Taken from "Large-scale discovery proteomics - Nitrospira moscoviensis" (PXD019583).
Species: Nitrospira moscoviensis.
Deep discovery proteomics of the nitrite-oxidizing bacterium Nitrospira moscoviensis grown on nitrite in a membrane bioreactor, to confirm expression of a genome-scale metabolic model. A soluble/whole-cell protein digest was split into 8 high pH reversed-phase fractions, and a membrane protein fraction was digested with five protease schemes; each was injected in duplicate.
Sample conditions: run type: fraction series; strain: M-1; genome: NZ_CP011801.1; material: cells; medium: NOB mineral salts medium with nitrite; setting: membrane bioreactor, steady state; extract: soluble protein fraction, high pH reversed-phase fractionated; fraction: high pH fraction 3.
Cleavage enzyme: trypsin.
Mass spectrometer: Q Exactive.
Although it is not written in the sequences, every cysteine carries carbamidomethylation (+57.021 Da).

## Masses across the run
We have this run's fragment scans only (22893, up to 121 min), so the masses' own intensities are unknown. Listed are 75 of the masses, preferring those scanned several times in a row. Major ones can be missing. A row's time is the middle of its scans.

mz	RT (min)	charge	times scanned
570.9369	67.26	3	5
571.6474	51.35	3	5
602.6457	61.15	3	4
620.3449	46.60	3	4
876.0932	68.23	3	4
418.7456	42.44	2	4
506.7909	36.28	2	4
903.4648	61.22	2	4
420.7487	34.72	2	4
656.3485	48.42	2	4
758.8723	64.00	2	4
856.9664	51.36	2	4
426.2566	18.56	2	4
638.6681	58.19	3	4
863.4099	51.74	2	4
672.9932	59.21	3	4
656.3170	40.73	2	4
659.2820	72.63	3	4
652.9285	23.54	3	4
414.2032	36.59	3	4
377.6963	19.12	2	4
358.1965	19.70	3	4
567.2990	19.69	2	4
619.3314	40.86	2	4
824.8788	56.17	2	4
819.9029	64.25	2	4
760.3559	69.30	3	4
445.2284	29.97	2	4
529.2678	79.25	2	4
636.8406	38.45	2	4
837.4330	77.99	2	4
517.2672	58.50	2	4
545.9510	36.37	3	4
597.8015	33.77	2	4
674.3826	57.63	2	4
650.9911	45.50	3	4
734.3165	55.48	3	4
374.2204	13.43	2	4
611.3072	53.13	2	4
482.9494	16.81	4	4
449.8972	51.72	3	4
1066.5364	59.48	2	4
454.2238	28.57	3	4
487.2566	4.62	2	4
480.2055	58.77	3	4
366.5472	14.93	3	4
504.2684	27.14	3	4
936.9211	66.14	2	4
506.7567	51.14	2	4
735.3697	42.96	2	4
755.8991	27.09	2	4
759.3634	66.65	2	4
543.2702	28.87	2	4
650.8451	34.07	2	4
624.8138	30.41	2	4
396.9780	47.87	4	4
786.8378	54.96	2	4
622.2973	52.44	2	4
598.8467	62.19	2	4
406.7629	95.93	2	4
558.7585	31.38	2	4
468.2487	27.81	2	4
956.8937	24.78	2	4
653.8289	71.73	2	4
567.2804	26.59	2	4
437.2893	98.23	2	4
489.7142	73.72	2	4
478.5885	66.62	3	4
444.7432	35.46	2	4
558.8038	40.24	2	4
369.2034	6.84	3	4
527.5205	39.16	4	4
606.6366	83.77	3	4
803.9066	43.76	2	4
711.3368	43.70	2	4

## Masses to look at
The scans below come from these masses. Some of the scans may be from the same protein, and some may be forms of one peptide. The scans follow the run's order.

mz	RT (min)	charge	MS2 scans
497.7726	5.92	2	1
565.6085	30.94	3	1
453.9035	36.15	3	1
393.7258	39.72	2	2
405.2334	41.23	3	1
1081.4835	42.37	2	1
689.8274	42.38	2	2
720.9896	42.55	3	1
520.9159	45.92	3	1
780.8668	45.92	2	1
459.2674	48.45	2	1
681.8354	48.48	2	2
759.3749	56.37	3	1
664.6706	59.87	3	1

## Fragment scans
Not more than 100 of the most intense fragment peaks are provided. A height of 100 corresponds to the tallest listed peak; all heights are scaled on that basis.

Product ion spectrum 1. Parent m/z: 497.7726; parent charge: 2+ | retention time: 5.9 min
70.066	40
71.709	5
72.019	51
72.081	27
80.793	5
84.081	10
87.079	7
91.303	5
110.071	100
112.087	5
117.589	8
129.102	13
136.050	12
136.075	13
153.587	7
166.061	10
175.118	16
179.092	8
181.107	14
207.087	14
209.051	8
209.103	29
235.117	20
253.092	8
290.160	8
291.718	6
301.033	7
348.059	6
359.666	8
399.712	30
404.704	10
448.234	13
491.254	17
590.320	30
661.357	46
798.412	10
Explained peaks: immonium H = 110.071, y7 = 661.357, immonium P = 70.066, y8++ = 399.712, y6 = 590.320, internal HA = 209.103, immonium V = 72.081, internal PH = 235.117, y5 = 491.254, y1 = 175.118, internal HA-CO = 181.107, y9++ = 448.234, y8 = 798.412, immonium R-NH3 = 112.087
Candidate peptides:
- VPHAVATSGR [99%]
Protein: Putative Phosphoglycolate phosphatase (NITMOv2_2001, A0A0K2GBU9)

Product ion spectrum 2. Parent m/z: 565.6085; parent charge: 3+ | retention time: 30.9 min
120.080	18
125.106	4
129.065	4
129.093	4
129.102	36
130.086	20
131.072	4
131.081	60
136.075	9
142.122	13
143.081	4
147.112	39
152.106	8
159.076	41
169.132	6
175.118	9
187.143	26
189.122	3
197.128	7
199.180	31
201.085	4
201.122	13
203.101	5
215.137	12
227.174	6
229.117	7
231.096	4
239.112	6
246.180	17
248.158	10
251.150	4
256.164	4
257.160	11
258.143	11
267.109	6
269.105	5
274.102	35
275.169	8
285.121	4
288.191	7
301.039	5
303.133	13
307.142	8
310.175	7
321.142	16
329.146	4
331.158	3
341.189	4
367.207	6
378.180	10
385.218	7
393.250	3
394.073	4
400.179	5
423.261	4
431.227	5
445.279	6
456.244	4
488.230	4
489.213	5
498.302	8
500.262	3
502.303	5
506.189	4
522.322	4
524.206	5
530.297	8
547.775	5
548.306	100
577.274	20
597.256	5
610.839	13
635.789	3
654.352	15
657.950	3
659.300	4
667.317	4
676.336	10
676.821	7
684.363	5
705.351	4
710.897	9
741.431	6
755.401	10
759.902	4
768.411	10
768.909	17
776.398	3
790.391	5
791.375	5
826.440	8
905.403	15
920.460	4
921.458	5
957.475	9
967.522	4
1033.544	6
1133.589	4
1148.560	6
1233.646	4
Explained peaks: y1 = 147.112, y1-H2O = 129.102, a2 = 187.143, y1-NH3 = 130.086, b2 = 215.137, y7 = 755.401, y2 = 248.158, y9 = 957.475, y4 = 498.302, y8 = 826.440, b2-H2O = 197.128, y3 = 385.218, y3-H2O = 367.207, y10++ = 547.775, y6 = 684.363, y15++ = 791.375, y13-H2O++ = 667.317
Candidate peptides:
- LTEGAEHMAAGELHTK [99%]
Protein: histidine kinase (NITMOv2_4540, A0A0K2GJ87)

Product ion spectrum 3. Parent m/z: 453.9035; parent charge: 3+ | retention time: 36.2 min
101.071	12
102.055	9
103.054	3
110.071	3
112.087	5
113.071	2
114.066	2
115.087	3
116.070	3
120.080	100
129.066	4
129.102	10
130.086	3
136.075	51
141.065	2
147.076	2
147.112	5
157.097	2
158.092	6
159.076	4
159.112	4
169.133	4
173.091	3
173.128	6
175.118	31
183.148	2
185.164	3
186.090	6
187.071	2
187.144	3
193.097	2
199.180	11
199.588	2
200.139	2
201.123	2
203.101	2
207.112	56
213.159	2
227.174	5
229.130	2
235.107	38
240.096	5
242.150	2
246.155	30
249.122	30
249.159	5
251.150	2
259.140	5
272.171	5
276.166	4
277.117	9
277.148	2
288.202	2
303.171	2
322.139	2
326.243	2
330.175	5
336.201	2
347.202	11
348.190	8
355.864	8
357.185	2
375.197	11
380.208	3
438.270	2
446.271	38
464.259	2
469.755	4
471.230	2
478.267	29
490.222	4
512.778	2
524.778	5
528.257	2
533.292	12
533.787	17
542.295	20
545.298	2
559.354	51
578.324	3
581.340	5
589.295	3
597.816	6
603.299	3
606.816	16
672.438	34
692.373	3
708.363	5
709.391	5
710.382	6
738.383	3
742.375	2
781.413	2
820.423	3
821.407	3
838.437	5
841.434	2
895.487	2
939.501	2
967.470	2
Explained peaks: immonium F = 120.080, y1 = 175.118, y2 = 246.155, a2 = 249.122, y8++ = 478.267, y9++ = 542.295, y9-NH3++ = 533.787, y10++ = 606.816, immonium Q = 101.071, y9-H2O++ = 533.292, y3 = 375.197, immonium E = 102.055, b2 = 277.117, y1-NH3 = 158.092, y10-H2O++ = 597.816, internal PVRIDE = 710.382, immonium R-NH3 = 112.087, internal PVRID = 581.340, y8-NH3++ = 469.755, y4 = 490.222, y6++ = 380.208, y6-NH3 = 742.375, y2-NH3 = 229.130, y3-H2O = 357.185
Candidate peptides:
- FEQPVRIDEAR [99%]
Protein: Protein-export membrane protein SecF (secF, A0A0K2GGR1)
Probably co-isolated: AYIIVATR [z=2] - b2 = 235.107, y2 = 276.166, y3 = 347.202, b3 = 348.190, y4 = 446.271, y5 = 559.354, y6 = 672.438

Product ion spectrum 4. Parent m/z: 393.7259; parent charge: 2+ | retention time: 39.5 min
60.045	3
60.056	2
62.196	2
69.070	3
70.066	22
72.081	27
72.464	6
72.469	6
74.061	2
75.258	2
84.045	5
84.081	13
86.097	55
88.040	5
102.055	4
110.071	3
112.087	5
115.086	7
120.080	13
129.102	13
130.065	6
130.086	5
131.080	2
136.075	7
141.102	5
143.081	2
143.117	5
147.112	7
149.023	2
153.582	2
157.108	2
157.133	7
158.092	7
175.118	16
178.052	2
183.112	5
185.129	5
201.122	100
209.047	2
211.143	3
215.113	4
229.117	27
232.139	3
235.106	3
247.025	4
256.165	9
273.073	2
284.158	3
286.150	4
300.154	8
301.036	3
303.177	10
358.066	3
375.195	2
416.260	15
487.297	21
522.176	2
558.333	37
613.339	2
Explained peaks: a2 = 201.122, immonium L/I = 86.097, y6 = 558.333, b2 = 229.117, y5 = 487.297, y1 = 175.118, y4 = 416.260, y3 = 303.177, internal LAA = 256.165, b3 = 300.154, internal AA-CO = 115.086, internal LA-CO = 157.133, y1-NH3 = 158.092, immonium R-NH3 = 112.087, a1 = 88.040, internal LA = 185.129, y3-NH3 = 286.150, y2-NH3 = 215.113, y2 = 232.139, internal AA = 143.081, y1-H2O = 157.108
Candidate peptides:
- DLAALAGR [99%]
Protein: histidine kinase (NITMOv2_4540, A0A0K2GJ87)

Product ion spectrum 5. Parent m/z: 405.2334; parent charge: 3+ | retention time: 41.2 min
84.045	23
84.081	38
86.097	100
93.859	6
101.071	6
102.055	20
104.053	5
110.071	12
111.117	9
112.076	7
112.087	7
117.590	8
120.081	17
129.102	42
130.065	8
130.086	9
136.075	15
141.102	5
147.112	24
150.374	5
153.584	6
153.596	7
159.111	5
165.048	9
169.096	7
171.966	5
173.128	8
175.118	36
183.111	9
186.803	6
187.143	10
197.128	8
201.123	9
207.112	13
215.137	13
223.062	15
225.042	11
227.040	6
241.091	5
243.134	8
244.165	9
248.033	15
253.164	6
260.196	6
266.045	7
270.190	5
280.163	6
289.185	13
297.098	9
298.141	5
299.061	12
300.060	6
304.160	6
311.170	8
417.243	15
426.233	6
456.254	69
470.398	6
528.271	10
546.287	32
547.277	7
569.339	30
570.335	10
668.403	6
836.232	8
Explained peaks: immonium L/I = 86.097, b4 = 456.254, y1 = 175.118, y4 = 546.287, b5 = 569.339, immonium E-H2O = 84.045, immonium E = 102.055, y3 = 417.243, y4-H2O = 528.271, immonium R-NH3 = 112.087, b6 = 668.403, y2 = 304.160, b2-NH3 = 253.164, b2 = 270.190
Candidate peptides:
- IRADIVELER [99%]
Protein: histidine kinase (NITMOv2_4540, A0A0K2GJ87)

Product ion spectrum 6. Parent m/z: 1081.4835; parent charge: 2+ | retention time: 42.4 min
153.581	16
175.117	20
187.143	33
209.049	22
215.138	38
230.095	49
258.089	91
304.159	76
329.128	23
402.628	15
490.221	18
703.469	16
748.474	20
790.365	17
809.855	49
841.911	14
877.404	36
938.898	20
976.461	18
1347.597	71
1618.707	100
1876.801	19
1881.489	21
Explained peaks: y15 = 1618.707, internal PC = 258.089, y2 = 304.159, y12 = 1347.597, y15++ = 809.855, internal PC-CO = 230.095, b2 = 215.138, y8 = 877.404, a2 = 187.143, internal APC = 329.128, y1 = 175.117, y9 = 976.461, y4 = 490.221, y7 = 790.365
Candidate peptides:
- TLAPCPSSPNCVSTQAADER with an M+1 precursor [90%]
Protein: DUF1499 domain-containing protein (NITMOv2_0587, A0A0K2G7U0)

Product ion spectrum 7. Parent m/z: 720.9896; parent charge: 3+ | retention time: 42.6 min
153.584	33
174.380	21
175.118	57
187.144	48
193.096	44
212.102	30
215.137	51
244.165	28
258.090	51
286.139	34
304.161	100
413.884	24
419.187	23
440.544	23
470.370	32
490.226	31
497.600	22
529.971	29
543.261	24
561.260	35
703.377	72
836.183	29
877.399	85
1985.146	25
Explained peaks: y2 = 304.161, y8 = 877.399, y1 = 175.118, internal PC = 258.090, b2 = 215.137, a2 = 187.144, y5 = 561.260, y4 = 490.226, internal PN = 212.102, b5 = 543.261, y3 = 419.187
Candidate peptides:
- TLAPCPSSPNCVSTQAADER [90%]
Protein: DUF1499 domain-containing protein (NITMOv2_0587, A0A0K2G7U0)

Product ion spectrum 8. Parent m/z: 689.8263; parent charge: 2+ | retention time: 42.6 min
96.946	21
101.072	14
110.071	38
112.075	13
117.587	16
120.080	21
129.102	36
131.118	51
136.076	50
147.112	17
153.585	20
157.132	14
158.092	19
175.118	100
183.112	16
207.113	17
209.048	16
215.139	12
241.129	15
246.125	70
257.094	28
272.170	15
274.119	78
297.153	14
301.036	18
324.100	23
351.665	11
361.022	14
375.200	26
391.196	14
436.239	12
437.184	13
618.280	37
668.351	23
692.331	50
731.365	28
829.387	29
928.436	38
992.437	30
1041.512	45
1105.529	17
Explained peaks: y1 = 175.118, b2 = 274.119, a2 = 246.125, y8-CH4SO = 928.436, y5 = 618.280, y8 = 992.437, y6 = 731.365, y3 = 375.200, y1-NH3 = 158.092, y9 = 1105.529
Candidate peptides:
- ICLNM[Oxidation]INEAER [99%]
Protein: cysteine synthase (cysK, A0A0K2GDY0)

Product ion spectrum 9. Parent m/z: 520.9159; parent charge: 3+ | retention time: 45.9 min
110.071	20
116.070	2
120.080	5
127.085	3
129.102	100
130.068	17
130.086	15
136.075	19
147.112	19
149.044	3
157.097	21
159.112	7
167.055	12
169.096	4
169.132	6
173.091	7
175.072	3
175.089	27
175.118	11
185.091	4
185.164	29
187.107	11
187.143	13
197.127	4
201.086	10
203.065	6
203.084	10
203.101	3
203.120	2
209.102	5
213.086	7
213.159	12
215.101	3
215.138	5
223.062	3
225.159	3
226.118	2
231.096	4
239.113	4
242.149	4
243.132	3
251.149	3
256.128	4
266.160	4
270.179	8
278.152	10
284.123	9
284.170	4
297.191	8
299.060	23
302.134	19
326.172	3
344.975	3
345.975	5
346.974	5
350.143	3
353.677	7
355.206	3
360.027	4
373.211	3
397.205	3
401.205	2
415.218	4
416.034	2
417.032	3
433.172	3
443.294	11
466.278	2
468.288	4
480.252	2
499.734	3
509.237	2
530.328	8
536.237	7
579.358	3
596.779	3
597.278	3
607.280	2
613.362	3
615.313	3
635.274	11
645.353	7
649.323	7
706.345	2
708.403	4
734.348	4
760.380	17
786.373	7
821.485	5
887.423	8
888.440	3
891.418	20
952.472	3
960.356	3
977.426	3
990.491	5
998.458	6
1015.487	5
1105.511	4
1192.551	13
Explained peaks: y1-H2O = 129.102, a2 = 175.089, immonium H = 110.071, y1 = 147.112, y1-NH3 = 130.086, b2 = 203.084, y2 = 278.152, y7 = 887.423, y6 = 786.373, y5 = 649.323, y4 = 536.237, y8-NH3 = 998.458, y8 = 1015.487, y8-NH3++ = 499.734, b4 = 433.172, y10++ = 615.313, y12-H2O++ = 706.345
Candidate peptides:
- MAETIQTHIEEMK [99%]
Protein: histidine kinase (NITMOv2_4540, A0A0K2GJ87)
Probably co-isolated: GVLVSDVMDDSPAKK [z=3] - b2 = 157.097, b3 = 270.179, y4 = 443.294, y5 = 530.328, y6 = 645.353, y7 = 760.380, y8 = 891.418, y9 = 990.491, y10 = 1105.511, y11 = 1192.551

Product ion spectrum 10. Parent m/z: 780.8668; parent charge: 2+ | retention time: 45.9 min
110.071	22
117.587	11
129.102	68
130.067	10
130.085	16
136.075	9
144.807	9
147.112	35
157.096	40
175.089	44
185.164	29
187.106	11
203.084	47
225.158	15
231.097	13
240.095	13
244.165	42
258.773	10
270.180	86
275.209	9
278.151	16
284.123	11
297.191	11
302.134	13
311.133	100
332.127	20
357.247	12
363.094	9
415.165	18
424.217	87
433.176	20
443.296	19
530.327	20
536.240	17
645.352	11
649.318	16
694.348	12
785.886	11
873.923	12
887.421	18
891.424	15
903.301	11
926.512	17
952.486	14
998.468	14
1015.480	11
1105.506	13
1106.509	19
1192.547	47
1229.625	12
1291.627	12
Same neutral mass as scan 9, in a different charge state and at about the same time. Shared peaks include that scan's b2, b4, y1, y2, y4, y5, y7 and y8.
Explained peaks: y1-H2O = 129.102, b2 = 203.084, a2 = 175.089, y1 = 147.112, immonium H = 110.071, b3 = 332.127, b4 = 433.176, y7 = 887.421, b4-H2O = 415.165, y4 = 536.240, y5 = 649.318, y2 = 278.151, y1-NH3 = 130.085, y8-NH3 = 998.468, internal AET = 302.134, y10 = 1229.625, internal AET-H2O = 284.123, y8 = 1015.480
Candidate peptides:
- MAETIQTHIEEMK [99%]
Protein: histidine kinase (NITMOv2_4540, A0A0K2GJ87)
Probably co-isolated: GVLVSDVMDDSPAKK [z=2] - b2 = 157.096, b3 = 270.180, y4 = 443.296, y5 = 530.327, y6 = 645.352, y8 = 891.424, y10 = 1105.506, y11 = 1192.547

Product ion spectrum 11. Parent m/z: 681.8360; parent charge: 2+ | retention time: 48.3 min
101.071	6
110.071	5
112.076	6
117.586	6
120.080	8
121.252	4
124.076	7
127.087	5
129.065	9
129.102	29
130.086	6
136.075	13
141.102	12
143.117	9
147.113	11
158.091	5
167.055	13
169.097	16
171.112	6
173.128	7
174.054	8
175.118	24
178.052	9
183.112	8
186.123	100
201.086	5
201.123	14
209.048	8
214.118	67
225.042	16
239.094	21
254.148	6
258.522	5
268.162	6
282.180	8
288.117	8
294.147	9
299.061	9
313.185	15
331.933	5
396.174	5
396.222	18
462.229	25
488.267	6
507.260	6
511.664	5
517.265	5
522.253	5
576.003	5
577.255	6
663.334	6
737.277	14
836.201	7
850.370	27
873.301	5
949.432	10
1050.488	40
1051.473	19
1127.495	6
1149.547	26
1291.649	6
Explained peaks: a2 = 186.123, b2 = 214.118, y9 = 1050.488, y7 = 850.370, y10 = 1149.547, y4 = 462.229, y1 = 175.118, b4-H2O = 396.222, b3 = 313.185, internal VT = 201.123, y8 = 949.432, internal VT-H2O = 183.112, internal TGE = 288.117, internal VT-CO = 173.128, y5 = 577.255, y1-NH3 = 158.091
Candidate peptides:
- NVVTVLCDTGER [99%]
Protein: cysteine synthase (cysK, A0A0K2GDY0)

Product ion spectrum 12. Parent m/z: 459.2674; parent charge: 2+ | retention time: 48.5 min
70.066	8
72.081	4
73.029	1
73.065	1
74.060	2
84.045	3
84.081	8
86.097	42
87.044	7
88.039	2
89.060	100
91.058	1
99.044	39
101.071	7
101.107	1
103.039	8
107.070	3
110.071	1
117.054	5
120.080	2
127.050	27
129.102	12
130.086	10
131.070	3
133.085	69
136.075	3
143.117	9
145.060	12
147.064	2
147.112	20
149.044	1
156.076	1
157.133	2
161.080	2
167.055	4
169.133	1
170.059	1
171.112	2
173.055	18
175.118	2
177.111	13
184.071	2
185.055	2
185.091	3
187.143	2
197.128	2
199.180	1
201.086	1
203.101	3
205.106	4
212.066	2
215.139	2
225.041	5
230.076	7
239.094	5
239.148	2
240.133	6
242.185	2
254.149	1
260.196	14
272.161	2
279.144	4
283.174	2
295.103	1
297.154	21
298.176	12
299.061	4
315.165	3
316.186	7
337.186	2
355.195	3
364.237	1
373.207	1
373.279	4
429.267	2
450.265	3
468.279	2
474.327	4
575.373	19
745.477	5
Explained peaks: immonium L/I = 86.097, y1 = 147.112, y5 = 575.373, b2 = 173.055, y2 = 260.196, y1-H2O = 129.102, a2 = 145.060, internal LTT-H2O = 298.176, y1-NH3 = 130.086, immonium K-NH3 = 84.081, b3 = 230.076, internal LTT = 316.186, y7 = 745.477, y4 = 474.327, y3 = 373.279, precursor-H2O++ = 450.265, immonium T = 74.060, b3-H2O = 212.066, y2-H2O = 242.185, immonium D = 88.039, internal LTTL = 429.267, internal GLT = 272.161, internal GLT-H2O = 254.149, y7-H2O++ = 364.237, internal GLTT = 373.207, immonium K = 101.107
Candidate peptides:
- GDGLTTLLK [99%]
Protein: Response regulatory domain-containing protein (NITMOv2_1168, A0A0K2G9R1)

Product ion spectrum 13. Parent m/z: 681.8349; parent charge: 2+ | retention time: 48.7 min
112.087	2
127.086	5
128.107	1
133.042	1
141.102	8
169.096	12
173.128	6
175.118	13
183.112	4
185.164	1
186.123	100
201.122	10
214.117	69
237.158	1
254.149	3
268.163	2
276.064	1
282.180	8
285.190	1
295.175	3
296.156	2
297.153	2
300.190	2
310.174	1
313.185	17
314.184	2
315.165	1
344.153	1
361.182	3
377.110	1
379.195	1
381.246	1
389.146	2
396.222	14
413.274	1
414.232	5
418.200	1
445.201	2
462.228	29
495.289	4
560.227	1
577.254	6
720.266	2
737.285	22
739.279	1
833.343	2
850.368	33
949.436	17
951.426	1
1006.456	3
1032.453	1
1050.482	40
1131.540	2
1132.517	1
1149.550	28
Same precursor as scan 11 and at about the same time. The peaks in common include that scan's b3, y1, y4, y5, y7, y8, y9 and y10.
Explained peaks: a2 = 186.123, b2 = 214.117, y9 = 1050.482, y7 = 850.368, y4 = 462.228, y10 = 1149.550, y6 = 737.285, y8 = 949.436, b3 = 313.185, b4-H2O = 396.222, y1 = 175.118, internal VT = 201.122, internal VVT-H2O = 282.180, internal VT-CO = 173.128, y5 = 577.254, b4 = 414.232, internal VT-H2O = 183.112, b5-H2O = 495.289, y3 = 361.182, b3-H2O = 295.175, internal VVT = 300.190, b3-NH3 = 296.156, y10-H2O = 1131.540, y4-NH3 = 445.201, y7-NH3 = 833.343, internal LCD = 389.146, immonium R-NH3 = 112.087, y10-NH3 = 1132.517, immonium C(cam) = 133.042, y5-NH3 = 560.227, a3 = 285.190, internal CD = 276.064, internal CDT = 377.110, y3-NH3 = 344.153, internal VTVL = 413.274
Candidate peptides:
- NVVTVLCDTGER [99%]
Protein: cysteine synthase (cysK, A0A0K2GDY0)

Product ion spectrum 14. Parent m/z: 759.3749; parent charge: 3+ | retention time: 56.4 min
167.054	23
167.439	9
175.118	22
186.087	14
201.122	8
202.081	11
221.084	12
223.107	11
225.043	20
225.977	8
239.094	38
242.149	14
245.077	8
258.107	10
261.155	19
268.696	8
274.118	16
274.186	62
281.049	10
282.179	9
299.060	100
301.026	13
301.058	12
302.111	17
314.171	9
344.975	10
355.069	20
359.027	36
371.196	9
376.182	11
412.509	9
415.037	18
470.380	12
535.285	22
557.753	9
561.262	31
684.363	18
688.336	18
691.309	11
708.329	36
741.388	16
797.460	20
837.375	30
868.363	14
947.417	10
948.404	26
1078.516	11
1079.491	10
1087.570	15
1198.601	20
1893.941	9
Explained peaks: y6 = 708.329, y5 = 561.262, y7 = 837.375, y8-NH3 = 948.404, b11++ = 535.285, b12 = 1198.601, b8 = 797.460, y2 = 261.155, b7 = 684.363, y3 = 376.182, y9 = 1078.516, y6-NH3 = 691.309, y8-H2O = 947.417, b6++ = 314.171
Candidate peptides:
- KALEANGLSNAELQEFGQDNK [99%]
Protein: Protein-export membrane protein SecF (secF, A0A0K2GGR1)

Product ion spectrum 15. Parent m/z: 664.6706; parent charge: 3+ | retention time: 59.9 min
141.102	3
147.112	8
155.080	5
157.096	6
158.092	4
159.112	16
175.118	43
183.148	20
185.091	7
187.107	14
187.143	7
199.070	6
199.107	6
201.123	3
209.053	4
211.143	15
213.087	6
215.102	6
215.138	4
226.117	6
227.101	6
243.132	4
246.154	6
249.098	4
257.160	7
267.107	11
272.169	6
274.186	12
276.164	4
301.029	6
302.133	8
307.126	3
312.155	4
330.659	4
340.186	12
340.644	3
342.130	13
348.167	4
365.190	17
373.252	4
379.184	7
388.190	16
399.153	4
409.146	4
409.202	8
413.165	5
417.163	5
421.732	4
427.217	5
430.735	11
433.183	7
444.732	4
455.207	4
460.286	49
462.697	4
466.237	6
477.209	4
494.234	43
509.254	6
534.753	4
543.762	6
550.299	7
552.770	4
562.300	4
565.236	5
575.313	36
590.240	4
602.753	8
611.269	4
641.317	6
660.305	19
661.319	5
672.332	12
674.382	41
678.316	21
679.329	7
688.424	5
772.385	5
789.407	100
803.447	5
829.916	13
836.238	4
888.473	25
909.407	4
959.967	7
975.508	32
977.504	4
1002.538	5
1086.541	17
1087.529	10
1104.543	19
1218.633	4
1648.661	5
Explained peaks: y7 = 789.407, y4 = 460.286, y1 = 175.118, b4 = 494.234, y6 = 674.382, y5 = 575.313, y9 = 975.508, b6 = 678.316, internal PL-CO = 183.148, b10 = 1104.543, b6-H2O = 660.305, b3 = 365.190, internal SV-CO = 159.112, b7++ = 388.190, internal PL = 211.143, internal SV = 187.107, y2 = 274.186, internal PLE = 340.186, internal HE = 267.107, y10-NH3 = 1087.529, internal SVD = 302.133, y2-NH3 = 257.160, b7-H2O++ = 379.184, internal PS = 185.091, a4 = 466.237, b9++ = 509.254, b10-H2O++ = 543.762, internal EP = 227.101, internal EP-CO = 199.107, internal VD = 215.102, internal PLESVD = 641.317, internal PS-CO = 157.096, internal SPLE = 427.217, y7-NH3 = 772.385, internal DVDS = 417.163, b10++ = 552.770, y1-NH3 = 158.092, internal LE = 243.132, b8++ = 444.732, internal HE-H2O = 249.098, b6-H2O++ = 330.659, y3 = 373.252, internal LE-CO = 215.138, b3-NH3 = 348.167, b4-NH3 = 477.209
Candidate peptides:
- INHEPSPLESVDVDSVVR [99%]
Protein: histidine kinase (NITMOv2_4540, A0A0K2GJ87)

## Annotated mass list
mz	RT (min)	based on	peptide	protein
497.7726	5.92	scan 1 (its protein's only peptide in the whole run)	VPHAVATSGR	Putative Phosphoglycolate phosphatase (A0A0K2GBU9) (rests on one peptide)
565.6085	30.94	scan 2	LTEGAEHMAAGELHTK	histidine kinase (A0A0K2GJ87)
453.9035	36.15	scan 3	FEQPVRIDEAR	secF
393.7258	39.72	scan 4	DLAALAGR	histidine kinase (A0A0K2GJ87)
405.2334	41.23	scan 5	IRADIVELER	histidine kinase (A0A0K2GJ87)
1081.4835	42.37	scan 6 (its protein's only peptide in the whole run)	TLAPCPSSPNCVSTQAADER with an M+1 precursor	DUF1499 domain-containing protein (A0A0K2G7U0) (rests on one peptide)
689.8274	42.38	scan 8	ICLNM[Oxidation]INEAER	cysK
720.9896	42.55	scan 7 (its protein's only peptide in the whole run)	TLAPCPSSPNCVSTQAADER	DUF1499 domain-containing protein (A0A0K2G7U0) (rests on one peptide)
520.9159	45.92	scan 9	MAETIQTHIEEMK	histidine kinase (A0A0K2GJ87)
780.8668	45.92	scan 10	MAETIQTHIEEMK	histidine kinase (A0A0K2GJ87)
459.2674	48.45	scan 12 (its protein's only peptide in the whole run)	GDGLTTLLK	Response regulatory domain-containing protein (A0A0K2G9R1) (rests on one peptide)
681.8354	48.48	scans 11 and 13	NVVTVLCDTGER	cysK
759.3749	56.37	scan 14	KALEANGLSNAELQEFGQDNK	secF
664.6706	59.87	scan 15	INHEPSPLESVDVDSVVR	histidine kinase (A0A0K2GJ87)

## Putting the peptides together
- Scans 2, 4, 5, 9, 10 and 15: 5 peptides of histidine kinase (NITMOv2_4540, A0A0K2GJ87). These scans cover residues 87-96, 217-232, 251-263, 490-497 and 504-521 of its 685 residues.
- Scans 3 and 14: 2 peptides of Protein-export membrane protein SecF (secF, A0A0K2GGR1). These scans cover residues 58-89 of its 305 residues.
- Scans 8, 11 and 13: 2 peptides of cysteine synthase (cysK, A0A0K2GDY0). These scans cover residues 49-59 and 288-299 of its 309 residues.